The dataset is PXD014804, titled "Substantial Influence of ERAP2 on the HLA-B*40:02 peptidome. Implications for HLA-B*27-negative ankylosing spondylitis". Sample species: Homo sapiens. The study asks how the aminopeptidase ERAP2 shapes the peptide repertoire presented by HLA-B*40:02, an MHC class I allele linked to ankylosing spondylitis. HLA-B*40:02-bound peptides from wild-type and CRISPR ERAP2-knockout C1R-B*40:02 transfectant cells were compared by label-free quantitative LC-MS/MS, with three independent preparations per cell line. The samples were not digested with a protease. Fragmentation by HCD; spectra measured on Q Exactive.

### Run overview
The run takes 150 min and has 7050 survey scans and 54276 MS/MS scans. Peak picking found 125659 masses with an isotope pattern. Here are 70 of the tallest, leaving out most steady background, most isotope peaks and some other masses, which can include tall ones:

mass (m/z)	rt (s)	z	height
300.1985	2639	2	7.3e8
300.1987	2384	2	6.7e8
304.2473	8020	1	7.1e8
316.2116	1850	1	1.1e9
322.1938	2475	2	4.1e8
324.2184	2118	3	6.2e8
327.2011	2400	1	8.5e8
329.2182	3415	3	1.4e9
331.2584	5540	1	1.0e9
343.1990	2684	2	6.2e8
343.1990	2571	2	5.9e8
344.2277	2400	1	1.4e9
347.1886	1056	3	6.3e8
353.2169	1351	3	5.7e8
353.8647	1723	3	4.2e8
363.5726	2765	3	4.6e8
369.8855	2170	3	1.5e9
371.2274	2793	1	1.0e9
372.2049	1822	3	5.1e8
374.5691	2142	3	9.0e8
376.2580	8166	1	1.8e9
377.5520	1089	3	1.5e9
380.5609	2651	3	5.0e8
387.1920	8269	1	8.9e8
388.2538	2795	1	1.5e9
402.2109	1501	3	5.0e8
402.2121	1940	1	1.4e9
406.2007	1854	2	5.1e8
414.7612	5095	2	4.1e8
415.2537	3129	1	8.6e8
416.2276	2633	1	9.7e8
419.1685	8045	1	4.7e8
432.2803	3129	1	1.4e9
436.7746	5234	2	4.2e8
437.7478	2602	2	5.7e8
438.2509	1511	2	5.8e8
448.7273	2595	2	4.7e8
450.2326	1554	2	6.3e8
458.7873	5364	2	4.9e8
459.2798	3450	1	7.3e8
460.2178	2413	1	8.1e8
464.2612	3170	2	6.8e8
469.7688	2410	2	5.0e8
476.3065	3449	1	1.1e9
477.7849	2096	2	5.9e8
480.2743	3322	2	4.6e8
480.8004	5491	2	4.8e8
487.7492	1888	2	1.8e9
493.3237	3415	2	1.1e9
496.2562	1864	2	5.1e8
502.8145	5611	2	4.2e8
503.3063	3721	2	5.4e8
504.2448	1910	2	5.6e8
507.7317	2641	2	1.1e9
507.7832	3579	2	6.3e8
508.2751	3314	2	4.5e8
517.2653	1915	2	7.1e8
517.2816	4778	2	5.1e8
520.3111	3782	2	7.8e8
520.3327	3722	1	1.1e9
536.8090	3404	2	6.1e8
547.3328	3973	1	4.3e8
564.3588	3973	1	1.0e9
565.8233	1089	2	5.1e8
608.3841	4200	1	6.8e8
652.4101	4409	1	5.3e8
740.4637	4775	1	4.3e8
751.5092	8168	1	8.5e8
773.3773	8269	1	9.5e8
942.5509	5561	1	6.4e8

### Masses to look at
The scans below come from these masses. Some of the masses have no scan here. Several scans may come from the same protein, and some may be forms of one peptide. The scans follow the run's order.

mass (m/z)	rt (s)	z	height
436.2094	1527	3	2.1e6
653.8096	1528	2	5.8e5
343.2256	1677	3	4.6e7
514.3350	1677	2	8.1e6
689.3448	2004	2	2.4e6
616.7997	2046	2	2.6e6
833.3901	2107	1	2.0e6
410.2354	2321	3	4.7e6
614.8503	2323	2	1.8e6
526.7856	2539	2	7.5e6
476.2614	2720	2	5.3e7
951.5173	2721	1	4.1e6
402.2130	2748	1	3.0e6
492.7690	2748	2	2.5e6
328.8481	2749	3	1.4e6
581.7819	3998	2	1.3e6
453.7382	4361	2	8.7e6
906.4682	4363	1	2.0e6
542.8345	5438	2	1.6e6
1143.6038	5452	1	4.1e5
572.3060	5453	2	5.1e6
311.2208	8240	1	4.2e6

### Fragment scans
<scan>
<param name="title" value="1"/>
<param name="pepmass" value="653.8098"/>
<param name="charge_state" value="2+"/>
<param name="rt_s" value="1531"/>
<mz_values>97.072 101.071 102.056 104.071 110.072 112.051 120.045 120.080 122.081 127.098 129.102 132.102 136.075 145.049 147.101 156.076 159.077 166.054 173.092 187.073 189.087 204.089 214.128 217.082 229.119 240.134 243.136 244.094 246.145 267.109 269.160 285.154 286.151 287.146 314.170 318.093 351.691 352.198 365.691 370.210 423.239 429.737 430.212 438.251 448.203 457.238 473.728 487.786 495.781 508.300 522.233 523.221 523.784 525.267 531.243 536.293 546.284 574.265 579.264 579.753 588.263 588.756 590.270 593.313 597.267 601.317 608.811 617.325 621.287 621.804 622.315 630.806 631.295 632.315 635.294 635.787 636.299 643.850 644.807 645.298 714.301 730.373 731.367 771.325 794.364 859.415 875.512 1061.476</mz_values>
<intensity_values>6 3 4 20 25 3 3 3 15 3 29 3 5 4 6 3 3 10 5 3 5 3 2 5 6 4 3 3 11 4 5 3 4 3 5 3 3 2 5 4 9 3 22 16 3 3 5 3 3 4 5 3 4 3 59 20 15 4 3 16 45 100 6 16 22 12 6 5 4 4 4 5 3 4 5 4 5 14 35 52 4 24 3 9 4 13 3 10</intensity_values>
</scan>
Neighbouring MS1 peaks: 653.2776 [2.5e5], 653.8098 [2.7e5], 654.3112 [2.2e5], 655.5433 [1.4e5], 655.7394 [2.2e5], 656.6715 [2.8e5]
Peptide: REHLGHESDNL
Estimated confidence: 0.99
Not ruled out: nothing close
Protein: Anamorsin (CIAPIN1, Q6FI81)
Labelled peaks: immonium E 102.06 | immonium H 110.07 | y1 132.10 | internal ES-CO 189.09 | internal ES 217.08 | y2-NH3 229.12 | y2 246.15 | internal EH 267.11 | b2 286.15 | b6++ 365.69 | b7++ 430.21 | y4 448.20 | b8++ 473.73 | a4 508.30 | b9-H2O++ 522.23 | b9++ 531.24 | b4 536.29 | b10-NH3++ 579.75 | b10++ 588.26 | b5 593.31 | precursor-H2O++ 644.81 | precursor-NH3++ 645.30 | y6 714.30 | b6 730.37 | y7 771.33 | b7 859.42 | b9 1061.48

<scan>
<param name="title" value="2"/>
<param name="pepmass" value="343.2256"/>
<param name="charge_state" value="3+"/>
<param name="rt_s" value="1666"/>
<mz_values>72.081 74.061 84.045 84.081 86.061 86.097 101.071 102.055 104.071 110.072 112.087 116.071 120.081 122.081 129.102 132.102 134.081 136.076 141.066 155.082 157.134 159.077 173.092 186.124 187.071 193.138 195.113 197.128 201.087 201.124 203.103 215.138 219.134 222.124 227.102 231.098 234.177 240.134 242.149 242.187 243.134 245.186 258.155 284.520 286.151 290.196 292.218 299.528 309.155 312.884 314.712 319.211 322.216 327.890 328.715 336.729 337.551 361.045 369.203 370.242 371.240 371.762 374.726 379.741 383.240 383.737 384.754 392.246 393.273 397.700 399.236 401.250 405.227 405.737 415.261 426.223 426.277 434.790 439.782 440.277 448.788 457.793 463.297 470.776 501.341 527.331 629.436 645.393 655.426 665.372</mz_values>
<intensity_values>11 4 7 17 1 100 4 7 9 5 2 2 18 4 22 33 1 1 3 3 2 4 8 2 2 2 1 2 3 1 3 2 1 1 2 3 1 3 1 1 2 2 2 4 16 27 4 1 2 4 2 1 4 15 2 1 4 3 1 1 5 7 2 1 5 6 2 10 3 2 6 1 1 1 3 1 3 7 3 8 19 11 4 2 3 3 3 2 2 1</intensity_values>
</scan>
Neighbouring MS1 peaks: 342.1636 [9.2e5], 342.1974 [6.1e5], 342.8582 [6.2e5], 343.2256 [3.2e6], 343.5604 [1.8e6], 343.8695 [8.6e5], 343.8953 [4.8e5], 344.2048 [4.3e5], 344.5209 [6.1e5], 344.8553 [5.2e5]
Peptide: REIKKQLL
Estimated confidence: 0.99
Not ruled out: nothing close
Protein: Cell division cycle protein 23 homolog (CDC23, Q9UJX2)
Labelled peaks: immonium E-H2O 84.05 | immonium K-NH3 84.08 | immonium L/I 86.10 | immonium Q 101.07 | immonium E 102.06 | immonium R-NH3 112.09 | y1 132.10 | internal EI-CO 215.14 | internal QL 242.15 | internal IK 242.19 | internal EI 243.13 | y2 245.19 | a2 258.16 | b2 286.15 | b5-H2O++ 319.21 | precursor-NH3+++ 337.55 | internal KQL 370.24 | a3 371.24 | y6++ 371.76 | b6-H2O++ 383.24 | b6++ 392.25 | b3 399.24 | b7-H2O++ 439.78 | b7-NH3++ 440.28 | b7++ 448.79 | y4 501.34 | b4 527.33 | y5 629.44 | b5 655.43

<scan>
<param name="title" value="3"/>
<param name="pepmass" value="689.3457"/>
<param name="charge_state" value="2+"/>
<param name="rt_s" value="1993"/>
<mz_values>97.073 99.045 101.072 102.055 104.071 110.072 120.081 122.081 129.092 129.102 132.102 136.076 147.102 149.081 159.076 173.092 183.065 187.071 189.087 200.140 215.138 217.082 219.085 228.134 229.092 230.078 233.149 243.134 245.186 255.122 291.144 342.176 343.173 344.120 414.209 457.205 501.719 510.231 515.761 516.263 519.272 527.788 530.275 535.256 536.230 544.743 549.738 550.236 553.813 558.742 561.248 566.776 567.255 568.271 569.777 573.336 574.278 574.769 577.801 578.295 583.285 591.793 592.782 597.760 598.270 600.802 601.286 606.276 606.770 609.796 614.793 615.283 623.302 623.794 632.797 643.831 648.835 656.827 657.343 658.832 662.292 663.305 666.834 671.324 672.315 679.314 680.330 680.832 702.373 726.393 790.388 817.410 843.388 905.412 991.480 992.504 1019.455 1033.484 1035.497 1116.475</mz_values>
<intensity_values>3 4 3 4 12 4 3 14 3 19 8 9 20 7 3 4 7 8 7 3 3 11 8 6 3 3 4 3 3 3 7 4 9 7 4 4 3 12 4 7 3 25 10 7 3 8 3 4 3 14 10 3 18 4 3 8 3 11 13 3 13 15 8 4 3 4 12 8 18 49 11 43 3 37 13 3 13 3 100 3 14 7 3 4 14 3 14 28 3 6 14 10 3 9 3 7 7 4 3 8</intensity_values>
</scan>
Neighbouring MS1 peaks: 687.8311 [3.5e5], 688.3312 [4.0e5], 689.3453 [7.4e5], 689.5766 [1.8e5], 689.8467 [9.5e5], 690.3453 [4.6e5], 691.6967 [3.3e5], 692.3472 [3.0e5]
Peptide: GERAM(+15.99)TKDNNLL
Estimated confidence: 0.99
Not ruled out: nothing close
Protein: Heat shock cognate 71 kDa protein (HSPA8, P11142) (or a close relative)
Labelled peaks: immonium E 102.06 | y1 132.10 | a2 159.08 | b2 187.07 | y2 245.19 | internal NNL 342.18 | b3 343.17 | internal DNN 344.12 | b4 414.21 | internal DNNL 457.21 | b9-NH3++ 501.72 | b9++ 510.23 | b10-NH3++ 558.74 | b5 561.25 | b10++ 567.26 | b11-H2O++ 614.79 | b11-NH3++ 615.28 | b11++ 623.79 | precursor-CH4SO++ 657.34 | b6 662.29 | precursor-H2O++ 680.33 | precursor-NH3++ 680.83 | b7-CH4SO 726.39 | b7 790.39 | b8 905.41 | b9 1019.46 | b10-NH3 1116.48

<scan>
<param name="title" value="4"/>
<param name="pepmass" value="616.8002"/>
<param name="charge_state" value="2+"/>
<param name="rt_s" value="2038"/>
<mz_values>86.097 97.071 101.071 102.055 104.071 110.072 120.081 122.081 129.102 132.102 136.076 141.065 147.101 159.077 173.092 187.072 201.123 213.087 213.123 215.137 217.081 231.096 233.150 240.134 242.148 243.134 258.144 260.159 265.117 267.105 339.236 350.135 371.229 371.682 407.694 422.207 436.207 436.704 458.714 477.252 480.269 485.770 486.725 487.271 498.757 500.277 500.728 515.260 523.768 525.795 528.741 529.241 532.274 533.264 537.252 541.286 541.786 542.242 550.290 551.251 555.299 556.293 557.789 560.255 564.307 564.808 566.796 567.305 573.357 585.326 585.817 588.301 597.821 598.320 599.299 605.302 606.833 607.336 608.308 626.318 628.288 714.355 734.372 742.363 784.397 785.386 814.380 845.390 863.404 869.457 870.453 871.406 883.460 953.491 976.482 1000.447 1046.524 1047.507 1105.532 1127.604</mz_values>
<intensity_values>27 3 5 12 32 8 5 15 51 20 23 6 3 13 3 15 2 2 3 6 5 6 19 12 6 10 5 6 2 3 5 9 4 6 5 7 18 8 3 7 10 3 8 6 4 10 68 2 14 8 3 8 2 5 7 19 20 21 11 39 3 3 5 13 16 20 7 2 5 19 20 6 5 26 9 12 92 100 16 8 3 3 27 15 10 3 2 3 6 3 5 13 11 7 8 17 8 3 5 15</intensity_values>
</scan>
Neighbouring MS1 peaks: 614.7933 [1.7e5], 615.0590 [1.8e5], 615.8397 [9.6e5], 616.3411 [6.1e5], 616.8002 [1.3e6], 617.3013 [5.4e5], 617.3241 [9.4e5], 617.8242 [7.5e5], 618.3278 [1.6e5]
Peptide: GEYVRHEETL
Estimated confidence: 0.99
Not ruled out: nothing close
Protein: 60S ribosome subunit biogenesis protein NIP7 homolog (NIP7, Q9Y221)
Labelled peaks: immonium L/I 86.10 | immonium E 102.06 | immonium H 110.07 | y1 132.10 | immonium Y 136.08 | a2 159.08 | b2 187.07 | y2-H2O 215.14 | y2 233.15 | b3 350.14 | b6++ 371.68 | b7++ 436.21 | b8++ 500.73 | y8-NH3++ 515.26 | y8++ 523.77 | b9-H2O++ 542.24 | b9++ 551.25 | b5 605.30 | y5 628.29 | b6 742.36 | y6 784.40 | b7 871.41 | y7 883.46 | b8 1000.45 | y8 1046.52

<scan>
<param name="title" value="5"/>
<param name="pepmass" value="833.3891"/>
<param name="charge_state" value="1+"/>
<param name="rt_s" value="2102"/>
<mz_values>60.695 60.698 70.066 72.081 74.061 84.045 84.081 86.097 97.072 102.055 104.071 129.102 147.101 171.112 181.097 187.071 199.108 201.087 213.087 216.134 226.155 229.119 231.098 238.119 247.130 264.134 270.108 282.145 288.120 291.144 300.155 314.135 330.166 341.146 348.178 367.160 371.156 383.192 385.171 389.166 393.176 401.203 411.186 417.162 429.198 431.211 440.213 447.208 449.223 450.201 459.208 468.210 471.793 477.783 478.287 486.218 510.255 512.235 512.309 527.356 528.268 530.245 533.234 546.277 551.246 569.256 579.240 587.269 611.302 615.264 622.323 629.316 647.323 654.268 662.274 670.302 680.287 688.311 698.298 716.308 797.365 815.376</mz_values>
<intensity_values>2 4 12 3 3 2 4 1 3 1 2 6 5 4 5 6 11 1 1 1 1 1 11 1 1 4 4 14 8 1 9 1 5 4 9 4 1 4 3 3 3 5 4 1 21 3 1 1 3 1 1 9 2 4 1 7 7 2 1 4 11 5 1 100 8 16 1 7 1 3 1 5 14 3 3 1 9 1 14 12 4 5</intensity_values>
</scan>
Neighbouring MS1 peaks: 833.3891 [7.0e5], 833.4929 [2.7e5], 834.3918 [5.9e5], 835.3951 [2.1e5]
Peptide: GETPTTEV
Estimated confidence: 0.99
Not ruled out: nothing close
Protein: Cell division cycle protein 23 homolog (CDC23, Q9UJX2)
Labelled peaks: immonium P 70.07 | immonium V 72.08 | immonium T 74.06 | immonium E-H2O 84.05 | immonium E 102.06 | internal TP-CO 171.11 | internal TP-H2O 181.10 | b2 187.07 | internal TP 199.11 | internal ET-H2O 213.09 | y2-H2O 229.12 | internal ET 231.10 | y2 247.13 | internal TPT-H2O 282.15 | b3 288.12 | internal TPT 300.16 | y3-H2O 330.17 | y3 348.18 | b4-H2O 367.16 | b4 385.17 | internal TPTT 401.20 | internal ETPT 429.20 | y4-H2O 431.21 | y4 449.22 | b5-H2O 468.21 | b5 486.22 | y5-H2O 528.27 | y5 546.28 | b6-H2O 569.26 | b6 587.27 | y6-H2O 629.32 | y6 647.32 | a7 688.31 | b7-H2O 698.30 | b7 716.31 | precursor-H2O 815.38

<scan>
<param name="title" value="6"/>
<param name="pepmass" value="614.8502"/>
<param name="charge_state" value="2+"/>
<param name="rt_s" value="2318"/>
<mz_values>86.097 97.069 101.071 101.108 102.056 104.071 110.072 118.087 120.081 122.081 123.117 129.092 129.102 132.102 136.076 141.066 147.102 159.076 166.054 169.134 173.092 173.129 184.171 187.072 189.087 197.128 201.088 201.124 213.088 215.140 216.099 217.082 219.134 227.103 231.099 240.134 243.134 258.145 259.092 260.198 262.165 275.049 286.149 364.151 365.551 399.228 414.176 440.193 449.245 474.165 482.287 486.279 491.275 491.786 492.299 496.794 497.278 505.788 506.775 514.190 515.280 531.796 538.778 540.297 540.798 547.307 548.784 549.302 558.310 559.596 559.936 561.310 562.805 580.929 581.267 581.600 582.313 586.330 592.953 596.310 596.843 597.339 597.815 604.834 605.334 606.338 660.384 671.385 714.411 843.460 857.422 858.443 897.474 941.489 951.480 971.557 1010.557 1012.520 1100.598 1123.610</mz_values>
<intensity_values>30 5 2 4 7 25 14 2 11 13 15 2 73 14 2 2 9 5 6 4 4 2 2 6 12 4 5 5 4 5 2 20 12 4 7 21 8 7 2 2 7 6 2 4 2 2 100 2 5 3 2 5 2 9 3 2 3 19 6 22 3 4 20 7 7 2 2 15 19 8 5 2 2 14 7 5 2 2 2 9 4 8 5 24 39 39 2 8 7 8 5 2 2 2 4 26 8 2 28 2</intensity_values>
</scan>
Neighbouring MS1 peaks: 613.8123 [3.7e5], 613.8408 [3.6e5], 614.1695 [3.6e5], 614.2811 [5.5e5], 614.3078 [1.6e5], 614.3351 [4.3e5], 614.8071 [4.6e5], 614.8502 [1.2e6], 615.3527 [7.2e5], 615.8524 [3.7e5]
Peptide: KEKERPEISL
Estimated confidence: 0.99
Not ruled out: nothing close
Protein: Serine/threonine-protein kinase PAK 1 (PAK1, Q13153) (or a close relative)
Labelled peaks: immonium L/I 86.10 | a1 101.11 | immonium E 102.06 | y1 132.10 | y2-H2O 201.12 | y2 219.13 | b2-H2O 240.13 | b2 258.15 | b7++ 449.25 | y8++ 486.28 | b4-H2O 497.28 | b8++ 505.79 | b4 515.28 | y5-H2O 540.30 | b9-NH3++ 540.80 | b9++ 549.30 | y5 558.31 | precursor-NH3++ 606.34 | b5 671.39 | y6 714.41 | y7 843.46 | b7 897.47 | y8 971.56 | b8 1010.56 | y9 1100.60

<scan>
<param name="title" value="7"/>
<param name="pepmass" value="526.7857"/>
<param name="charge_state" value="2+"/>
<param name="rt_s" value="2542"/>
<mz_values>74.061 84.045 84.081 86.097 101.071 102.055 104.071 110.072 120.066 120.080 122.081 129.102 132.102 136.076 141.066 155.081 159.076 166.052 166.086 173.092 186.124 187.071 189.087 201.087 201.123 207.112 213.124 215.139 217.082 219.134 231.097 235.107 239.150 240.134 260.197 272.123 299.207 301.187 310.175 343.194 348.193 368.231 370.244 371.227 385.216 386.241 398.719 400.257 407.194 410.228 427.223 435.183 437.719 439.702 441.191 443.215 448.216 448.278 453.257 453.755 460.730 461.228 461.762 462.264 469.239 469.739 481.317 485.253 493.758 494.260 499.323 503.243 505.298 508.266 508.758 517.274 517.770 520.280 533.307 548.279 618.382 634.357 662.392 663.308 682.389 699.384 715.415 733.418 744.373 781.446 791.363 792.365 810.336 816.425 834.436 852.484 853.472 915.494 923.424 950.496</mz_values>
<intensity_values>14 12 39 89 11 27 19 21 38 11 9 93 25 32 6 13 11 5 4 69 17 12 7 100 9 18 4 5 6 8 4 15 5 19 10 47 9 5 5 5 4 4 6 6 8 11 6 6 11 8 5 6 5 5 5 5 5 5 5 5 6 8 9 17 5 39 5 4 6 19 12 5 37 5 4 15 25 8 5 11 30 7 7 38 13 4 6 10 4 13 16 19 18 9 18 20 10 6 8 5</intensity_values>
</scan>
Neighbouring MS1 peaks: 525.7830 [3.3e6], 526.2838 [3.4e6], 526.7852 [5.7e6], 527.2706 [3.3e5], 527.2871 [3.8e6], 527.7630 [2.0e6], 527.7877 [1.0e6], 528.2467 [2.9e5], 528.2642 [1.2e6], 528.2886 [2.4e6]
Peptide: AEAYLGKTVT
Estimated confidence: 0.99
Not ruled out: nothing close
Protein: Heat shock cognate 71 kDa protein (HSPA8, P11142)
Labelled peaks: immonium T 74.06 | immonium E-H2O 84.05 | immonium K-NH3 84.08 | immonium L/I 86.10 | y1-H2O 102.06 | y1 120.07 | immonium Y 136.08 | a2 173.09 | internal GK 186.12 | b2 201.09 | y2-H2O 201.12 | internal AY-CO 207.11 | y2 219.13 | internal AY 235.11 | b3 272.12 | internal LGK 299.21 | internal AYL 348.19 | internal GKTV 386.24 | internal LGKT 400.26 | a4 407.19 | b4 435.18 | y4 448.28 | y5 505.30 | y6 618.38 | y7 781.45 | b8-H2O 816.43 | b8 834.44 | y8 852.48 | b9-H2O 915.49

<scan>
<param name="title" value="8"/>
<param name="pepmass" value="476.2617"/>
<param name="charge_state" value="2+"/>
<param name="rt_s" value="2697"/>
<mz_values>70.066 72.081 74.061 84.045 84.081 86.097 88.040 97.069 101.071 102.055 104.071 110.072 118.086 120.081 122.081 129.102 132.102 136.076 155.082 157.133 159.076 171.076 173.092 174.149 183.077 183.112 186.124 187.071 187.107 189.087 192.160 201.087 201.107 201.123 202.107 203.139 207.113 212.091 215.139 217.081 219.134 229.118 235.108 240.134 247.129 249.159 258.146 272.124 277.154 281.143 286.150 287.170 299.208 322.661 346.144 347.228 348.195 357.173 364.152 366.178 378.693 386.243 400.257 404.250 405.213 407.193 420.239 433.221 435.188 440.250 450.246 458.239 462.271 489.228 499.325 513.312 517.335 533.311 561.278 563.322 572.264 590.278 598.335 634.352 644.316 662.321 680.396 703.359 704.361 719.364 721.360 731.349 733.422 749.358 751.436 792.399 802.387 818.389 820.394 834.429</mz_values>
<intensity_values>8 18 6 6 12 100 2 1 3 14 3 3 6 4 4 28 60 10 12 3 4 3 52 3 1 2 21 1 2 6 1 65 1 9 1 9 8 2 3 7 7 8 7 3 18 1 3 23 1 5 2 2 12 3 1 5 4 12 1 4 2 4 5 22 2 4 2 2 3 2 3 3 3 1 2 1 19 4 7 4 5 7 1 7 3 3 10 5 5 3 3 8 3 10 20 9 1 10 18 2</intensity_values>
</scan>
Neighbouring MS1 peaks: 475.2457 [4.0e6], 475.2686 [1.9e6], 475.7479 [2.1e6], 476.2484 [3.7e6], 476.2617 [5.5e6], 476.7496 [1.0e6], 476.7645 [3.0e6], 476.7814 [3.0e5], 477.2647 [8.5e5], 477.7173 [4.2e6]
Compared with scan 7, the neutral mass is about 101.05 Da lighter. The peaks in common include that scan's b2, b3, b4 and b8. Moved by the same mass: that scan's y2 to 118.09 (y1 here), y4 to 347.23 (y3 here), y5 to 404.25 (y4 here), y6 to 517.34 (y5 here), y7 to 680.40 (y6 here).
Peptide: AEAYLGKTV
Estimated confidence: 0.99
Not ruled out: nothing close
Protein: Heat shock cognate 71 kDa protein (HSPA8, P11142)
Labelled peaks: immonium V 72.08 | immonium T 74.06 | immonium E-H2O 84.05 | immonium K-NH3 84.08 | immonium L/I 86.10 | immonium E 102.06 | y1 118.09 | immonium Y 136.08 | a2 173.09 | b2-H2O 183.08 | internal GK 186.12 | b2 201.09 | y2-H2O 201.12 | internal AY-CO 207.11 | y2 219.13 | internal AY 235.11 | internal YL-CO 249.16 | b3 272.12 | internal YL 277.15 | internal GKT 287.17 | internal LGK 299.21 | y3 347.23 | internal AYL 348.20 | internal EAY 364.15 | y4-H2O 386.24 | internal LGKT 400.26 | y4 404.25 | internal AYLG 405.21 | a4 407.19 | b4 435.19 | internal YLGK 462.27 | y5-H2O 499.33 | y5 517.34 | y6 680.40 | y7-H2O 733.42 | y7 751.44 | b8 834.43

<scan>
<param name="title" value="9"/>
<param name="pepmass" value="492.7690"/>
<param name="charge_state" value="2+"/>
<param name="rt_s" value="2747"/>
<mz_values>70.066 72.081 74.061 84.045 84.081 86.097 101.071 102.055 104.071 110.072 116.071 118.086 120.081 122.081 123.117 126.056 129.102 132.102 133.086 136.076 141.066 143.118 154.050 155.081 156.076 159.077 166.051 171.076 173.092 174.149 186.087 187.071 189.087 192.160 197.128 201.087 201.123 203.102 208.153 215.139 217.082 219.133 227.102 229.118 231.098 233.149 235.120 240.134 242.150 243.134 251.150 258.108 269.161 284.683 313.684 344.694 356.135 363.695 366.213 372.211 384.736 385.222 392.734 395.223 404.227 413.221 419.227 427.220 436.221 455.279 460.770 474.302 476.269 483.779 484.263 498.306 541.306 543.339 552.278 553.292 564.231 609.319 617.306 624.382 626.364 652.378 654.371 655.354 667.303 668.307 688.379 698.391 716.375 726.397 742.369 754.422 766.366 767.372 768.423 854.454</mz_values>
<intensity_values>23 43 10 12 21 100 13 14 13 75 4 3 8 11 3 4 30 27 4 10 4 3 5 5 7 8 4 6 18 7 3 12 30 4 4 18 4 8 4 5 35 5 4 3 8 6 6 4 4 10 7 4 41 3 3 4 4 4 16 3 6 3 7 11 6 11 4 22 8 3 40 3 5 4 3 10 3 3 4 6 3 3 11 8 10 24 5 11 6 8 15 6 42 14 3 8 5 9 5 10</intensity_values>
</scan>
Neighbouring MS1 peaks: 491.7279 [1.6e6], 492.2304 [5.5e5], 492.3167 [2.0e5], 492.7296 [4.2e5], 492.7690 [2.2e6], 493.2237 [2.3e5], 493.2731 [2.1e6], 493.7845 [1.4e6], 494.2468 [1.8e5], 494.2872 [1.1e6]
Peptide: RELM(+15.99)AVHL
Estimated confidence: 0.90
Not ruled out: nothing close
Protein: Proline-rich nuclear receptor coactivator 1 (PNRC1, Q12796)
Labelled peaks: immonium V 72.08 | immonium E-H2O 84.05 | immonium L/I 86.10 | immonium E 102.06 | immonium H 110.07 | y1 132.10 | y2-H2O 251.15 | y2 269.16 | b7++ 427.22 | precursor-CH4SO++ 460.77 | b5 617.31 | b6-CH4SO 652.38 | a6 688.38 | b6 716.38

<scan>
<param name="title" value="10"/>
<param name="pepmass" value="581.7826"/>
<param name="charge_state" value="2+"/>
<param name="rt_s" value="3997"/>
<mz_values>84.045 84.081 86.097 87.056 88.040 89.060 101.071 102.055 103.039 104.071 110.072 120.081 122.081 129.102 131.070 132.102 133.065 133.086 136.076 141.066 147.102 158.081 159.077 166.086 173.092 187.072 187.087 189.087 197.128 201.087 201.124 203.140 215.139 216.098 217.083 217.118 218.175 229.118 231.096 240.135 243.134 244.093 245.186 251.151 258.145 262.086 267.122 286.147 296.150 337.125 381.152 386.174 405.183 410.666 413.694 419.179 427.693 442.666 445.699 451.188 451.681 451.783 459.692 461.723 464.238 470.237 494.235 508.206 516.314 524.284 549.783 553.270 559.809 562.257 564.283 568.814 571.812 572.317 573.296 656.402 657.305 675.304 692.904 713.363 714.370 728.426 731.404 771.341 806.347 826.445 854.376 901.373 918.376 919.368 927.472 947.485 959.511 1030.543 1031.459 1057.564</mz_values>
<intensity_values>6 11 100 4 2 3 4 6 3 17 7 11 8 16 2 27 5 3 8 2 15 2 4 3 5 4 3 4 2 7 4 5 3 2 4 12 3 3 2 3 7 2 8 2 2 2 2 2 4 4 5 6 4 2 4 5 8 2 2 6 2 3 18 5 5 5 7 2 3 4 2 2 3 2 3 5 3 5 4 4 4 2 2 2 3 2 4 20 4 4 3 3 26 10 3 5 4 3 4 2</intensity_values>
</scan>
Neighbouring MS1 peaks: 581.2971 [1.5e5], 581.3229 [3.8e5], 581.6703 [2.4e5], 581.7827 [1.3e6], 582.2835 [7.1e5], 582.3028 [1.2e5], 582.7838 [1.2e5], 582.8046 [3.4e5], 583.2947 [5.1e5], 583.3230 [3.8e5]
Peptide: NEHLYNM(+15.99)II
Estimated confidence: 0.99
Not ruled out: nothing close
Protein: Calpain small subunit 1 (CAPNS1, P04632)
Labelled peaks: immonium E-H2O 84.05 | immonium L/I 86.10 | a1 87.06 | immonium E 102.06 | immonium H 110.07 | y1 132.10 | immonium Y 136.08 | a2 216.10 | b2 244.09 | y2 245.19 | internal HL 251.15 | internal NM(+15.99) 262.09 | b3 381.15 | b6++ 386.17 | b7++ 459.69 | b4 494.24 | precursor-CH4SO++ 549.78 | b5 657.31 | b6 771.34 | b7-CH4SO 854.38 | b7 918.38 | b8 1031.46

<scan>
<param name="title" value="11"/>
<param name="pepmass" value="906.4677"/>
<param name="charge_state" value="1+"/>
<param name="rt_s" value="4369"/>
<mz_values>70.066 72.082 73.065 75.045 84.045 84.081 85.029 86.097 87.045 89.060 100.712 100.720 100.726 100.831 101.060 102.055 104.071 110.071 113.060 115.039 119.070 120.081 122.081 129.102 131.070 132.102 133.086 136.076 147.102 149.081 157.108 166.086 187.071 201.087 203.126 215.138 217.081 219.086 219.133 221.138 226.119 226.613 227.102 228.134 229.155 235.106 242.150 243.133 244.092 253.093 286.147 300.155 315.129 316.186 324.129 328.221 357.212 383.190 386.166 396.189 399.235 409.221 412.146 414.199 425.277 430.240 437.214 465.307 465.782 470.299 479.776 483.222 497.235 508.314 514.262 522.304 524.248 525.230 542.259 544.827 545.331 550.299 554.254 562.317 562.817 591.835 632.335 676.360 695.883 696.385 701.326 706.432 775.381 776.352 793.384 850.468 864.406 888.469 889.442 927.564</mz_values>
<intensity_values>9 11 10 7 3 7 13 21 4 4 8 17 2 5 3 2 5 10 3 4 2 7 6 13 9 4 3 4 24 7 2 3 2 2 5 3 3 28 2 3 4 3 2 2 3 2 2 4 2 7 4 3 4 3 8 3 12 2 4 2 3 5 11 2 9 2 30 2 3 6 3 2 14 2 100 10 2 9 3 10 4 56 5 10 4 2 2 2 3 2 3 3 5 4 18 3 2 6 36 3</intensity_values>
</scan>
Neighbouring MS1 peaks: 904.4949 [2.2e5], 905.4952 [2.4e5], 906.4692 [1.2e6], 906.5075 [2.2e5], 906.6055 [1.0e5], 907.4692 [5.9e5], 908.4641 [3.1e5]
Peptide: RELDGFGL
Estimated confidence: 0.95
Not ruled out: nothing close
Protein: Cell division cycle protein 23 homolog (CDC23, Q9UJX2)
Labelled peaks: immonium E-H2O 84.05 | immonium L/I 86.10 | immonium E 102.06 | immonium F 120.08 | y1 132.10 | b3 399.24 | b4-NH3 497.24 | b4 514.26 | b5-NH3 554.25 | b6-NH3 701.33 | b7 775.38 | precursor-NH3 889.44

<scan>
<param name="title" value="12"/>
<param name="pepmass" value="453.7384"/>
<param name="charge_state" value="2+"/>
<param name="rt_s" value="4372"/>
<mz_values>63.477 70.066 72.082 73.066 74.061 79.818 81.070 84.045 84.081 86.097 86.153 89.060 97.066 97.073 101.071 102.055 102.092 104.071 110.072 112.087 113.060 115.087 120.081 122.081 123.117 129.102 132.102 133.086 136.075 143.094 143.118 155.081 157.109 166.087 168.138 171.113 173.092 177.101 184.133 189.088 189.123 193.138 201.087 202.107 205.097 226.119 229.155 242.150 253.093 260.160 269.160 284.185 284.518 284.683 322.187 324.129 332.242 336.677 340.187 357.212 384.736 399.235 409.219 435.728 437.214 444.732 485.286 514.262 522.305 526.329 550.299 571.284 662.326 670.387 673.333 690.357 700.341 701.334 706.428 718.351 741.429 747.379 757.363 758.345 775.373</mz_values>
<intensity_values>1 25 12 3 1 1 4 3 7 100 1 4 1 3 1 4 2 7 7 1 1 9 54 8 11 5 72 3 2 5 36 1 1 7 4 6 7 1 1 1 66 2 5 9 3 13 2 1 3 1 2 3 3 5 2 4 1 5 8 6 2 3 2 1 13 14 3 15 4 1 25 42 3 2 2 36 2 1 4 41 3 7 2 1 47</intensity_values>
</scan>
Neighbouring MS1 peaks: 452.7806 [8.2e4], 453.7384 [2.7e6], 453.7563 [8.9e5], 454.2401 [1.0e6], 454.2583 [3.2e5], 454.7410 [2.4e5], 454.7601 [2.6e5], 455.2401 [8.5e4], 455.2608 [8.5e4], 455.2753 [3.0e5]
The same neutral mass as scan 11, in a different charge state and at about the same time. Shared peaks include that scan's b3, b4, b7 and y1.
Peptide: RELDGFGL
Estimated confidence: 0.99
Not ruled out: nothing close
Protein: Cell division cycle protein 23 homolog (CDC23, Q9UJX2)
Labelled peaks: immonium E-H2O 84.05 | immonium L/I 86.10 | immonium E 102.06 | immonium R-NH3 112.09 | immonium F 120.08 | y1 132.10 | y2-H2O 171.11 | internal GF-CO 177.10 | y2 189.12 | internal GF 205.10 | b3 399.24 | precursor-H2O++ 444.73 | b4 514.26 | b5 571.28 | a6 690.36 | b6-H2O 700.34 | b6 718.35 | a7 747.38 | b7-H2O 757.36 | b7-NH3 758.35 | b7 775.37

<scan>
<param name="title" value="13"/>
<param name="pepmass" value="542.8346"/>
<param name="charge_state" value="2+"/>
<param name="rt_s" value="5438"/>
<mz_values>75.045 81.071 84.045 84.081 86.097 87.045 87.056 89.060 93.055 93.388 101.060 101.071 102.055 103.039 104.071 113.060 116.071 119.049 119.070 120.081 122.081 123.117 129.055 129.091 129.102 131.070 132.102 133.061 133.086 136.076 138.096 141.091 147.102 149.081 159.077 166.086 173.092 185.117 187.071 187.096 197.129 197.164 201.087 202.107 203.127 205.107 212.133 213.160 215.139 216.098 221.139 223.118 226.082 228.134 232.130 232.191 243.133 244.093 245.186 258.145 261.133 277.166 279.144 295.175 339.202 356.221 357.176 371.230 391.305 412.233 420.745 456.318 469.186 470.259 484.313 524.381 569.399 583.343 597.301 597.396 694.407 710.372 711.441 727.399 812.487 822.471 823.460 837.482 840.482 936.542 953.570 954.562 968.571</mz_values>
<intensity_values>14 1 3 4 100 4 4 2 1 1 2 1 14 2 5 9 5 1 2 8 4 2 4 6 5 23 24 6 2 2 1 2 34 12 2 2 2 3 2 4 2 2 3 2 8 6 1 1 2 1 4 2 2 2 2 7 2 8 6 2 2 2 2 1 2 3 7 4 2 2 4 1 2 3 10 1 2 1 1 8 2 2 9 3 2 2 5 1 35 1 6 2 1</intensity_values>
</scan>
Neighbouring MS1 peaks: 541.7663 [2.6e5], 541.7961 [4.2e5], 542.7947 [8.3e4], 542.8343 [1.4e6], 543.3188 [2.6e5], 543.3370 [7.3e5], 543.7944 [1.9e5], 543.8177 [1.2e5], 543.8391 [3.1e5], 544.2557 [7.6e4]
Peptide: KELIINEIL
Estimated confidence: 0.99
Not ruled out: nothing close
Protein: Serine/threonine-protein kinase PAK 1 (PAK1, Q13153) (or a close relative)
Labelled peaks: immonium E-H2O 84.05 | immonium K-NH3 84.08 | immonium L/I 86.10 | immonium N 87.06 | immonium E 102.06 | y1 132.10 | internal EL-CO 215.14 | internal NE-CO 216.10 | internal NE-H2O 226.08 | internal IN 228.13 | internal EL 243.13 | internal NE 244.09 | y2 245.19 | b2 258.15 | b6++ 356.22 | internal INE 357.18 | b3 371.23 | b7-NH3++ 412.23 | b7++ 420.75 | a4 456.32 | y4-H2O 470.26 | b4 484.31 | a5 569.40 | y5-H2O 583.34 | b5 597.40 | b6-NH3 694.41 | b6 711.44 | a7 812.49 | b7-H2O 822.47 | b7-NH3 823.46 | b7 840.48 | b8-NH3 936.54 | b8 953.57

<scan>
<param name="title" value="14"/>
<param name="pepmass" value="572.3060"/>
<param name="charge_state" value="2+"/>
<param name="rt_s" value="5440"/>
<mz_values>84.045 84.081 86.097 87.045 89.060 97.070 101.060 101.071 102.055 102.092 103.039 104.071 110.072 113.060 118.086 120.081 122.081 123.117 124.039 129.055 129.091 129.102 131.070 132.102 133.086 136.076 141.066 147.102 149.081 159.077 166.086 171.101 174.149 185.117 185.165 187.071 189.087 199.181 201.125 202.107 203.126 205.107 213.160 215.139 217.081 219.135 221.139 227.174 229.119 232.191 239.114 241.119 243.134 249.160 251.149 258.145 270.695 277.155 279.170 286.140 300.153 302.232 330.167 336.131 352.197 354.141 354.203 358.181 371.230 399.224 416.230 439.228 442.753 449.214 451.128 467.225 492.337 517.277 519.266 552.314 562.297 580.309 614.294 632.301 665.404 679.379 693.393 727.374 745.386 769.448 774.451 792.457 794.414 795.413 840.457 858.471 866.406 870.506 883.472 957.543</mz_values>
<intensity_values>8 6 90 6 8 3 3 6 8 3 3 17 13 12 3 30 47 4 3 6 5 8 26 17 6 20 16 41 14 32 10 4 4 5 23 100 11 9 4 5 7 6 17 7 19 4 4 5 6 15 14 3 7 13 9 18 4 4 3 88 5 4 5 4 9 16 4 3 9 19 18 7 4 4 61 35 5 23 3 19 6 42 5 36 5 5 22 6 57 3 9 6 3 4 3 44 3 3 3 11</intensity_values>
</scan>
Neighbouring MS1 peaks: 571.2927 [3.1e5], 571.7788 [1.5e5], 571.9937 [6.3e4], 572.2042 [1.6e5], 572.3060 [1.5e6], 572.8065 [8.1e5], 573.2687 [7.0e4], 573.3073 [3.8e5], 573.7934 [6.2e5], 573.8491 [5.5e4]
Peptide: GEVLIDTHLF
Estimated confidence: 0.99
Not ruled out: nothing close
Protein: SIN3-HDAC complex-associated factor (SINHCAF, Q9NP50)
Labelled peaks: immonium E-H2O 84.05 | immonium L/I 86.10 | immonium E 102.06 | immonium H 110.07 | immonium F 120.08 | a2 159.08 | y1 166.09 | internal VL-CO 185.17 | b2 187.07 | internal DT-CO 189.09 | internal LI-CO 199.18 | internal EV-CO 201.13 | internal VL 213.16 | internal DT 217.08 | internal LI 227.17 | internal EV 229.12 | internal TH 239.11 | internal HL 251.15 | a3 258.15 | y2 279.17 | b3 286.14 | internal IDT 330.17 | internal DTH-H2O 336.13 | internal THL 352.20 | internal DTH 354.14 | a4 371.23 | b4 399.22 | y3 416.23 | internal IDTH 467.23 | y4 517.28 | y5-H2O 614.29 | y5 632.30 | y6-H2O 727.37 | y6 745.39 | y7-H2O 840.46 | y7 858.47 | y8 957.54

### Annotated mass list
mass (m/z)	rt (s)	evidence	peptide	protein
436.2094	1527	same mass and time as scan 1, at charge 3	REHLGHESDNL	CIAPIN1
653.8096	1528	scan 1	REHLGHESDNL	CIAPIN1
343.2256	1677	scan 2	REIKKQLL	CDC23
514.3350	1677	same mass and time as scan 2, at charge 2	REIKKQLL	CDC23
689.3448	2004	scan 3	GERAM(+15.99)TKDNNLL	HSPA8 (or a close relative)
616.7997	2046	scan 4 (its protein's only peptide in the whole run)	GEYVRHEETL	NIP7 (rests on one peptide)
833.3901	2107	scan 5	GETPTTEV	CDC23
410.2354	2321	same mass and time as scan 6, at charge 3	KEKERPEISL	PAK1 (or a close relative)
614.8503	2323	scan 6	KEKERPEISL	PAK1 (or a close relative)
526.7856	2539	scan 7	AEAYLGKTVT	HSPA8
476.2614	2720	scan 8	AEAYLGKTV	HSPA8
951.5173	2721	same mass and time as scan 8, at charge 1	AEAYLGKTV	HSPA8
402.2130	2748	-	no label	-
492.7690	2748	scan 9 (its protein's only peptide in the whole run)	RELM(+15.99)AVHL	PNRC1 (rests on one peptide)
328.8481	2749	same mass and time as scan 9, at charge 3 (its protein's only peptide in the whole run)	RELM(+15.99)AVHL	PNRC1 (rests on one peptide)
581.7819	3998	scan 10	NEHLYNM(+15.99)II	CAPNS1
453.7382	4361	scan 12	RELDGFGL	CDC23
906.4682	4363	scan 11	RELDGFGL	CDC23
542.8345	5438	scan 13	KELIINEIL	PAK1 (or a close relative)
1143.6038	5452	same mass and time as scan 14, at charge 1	GEVLIDTHLF	SINHCAF
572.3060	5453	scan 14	GEVLIDTHLF	SINHCAF
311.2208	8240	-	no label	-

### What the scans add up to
- Scans 2, 5, 11 and 12: 3 peptides of Cell division cycle protein 23 homolog (CDC23, Q9UJX2). These scans cover residues 30-37, 165-172 and 560-567 of its 597 residues.
- Scans 3, 7 and 8: 3 peptides of Heat shock cognate 71 kDa protein (HSPA8, P11142). These scans cover residues 131-140 and 445-456 of its 646 residues. 1 of the peptides could also come from a close relative.
- Scans 6 and 13: 2 peptides of Serine/threonine-protein kinase PAK 1 (PAK1, Q13153). These scans cover residues 68-77 and 309-317 of its 545 residues. Each could also come from a close relative.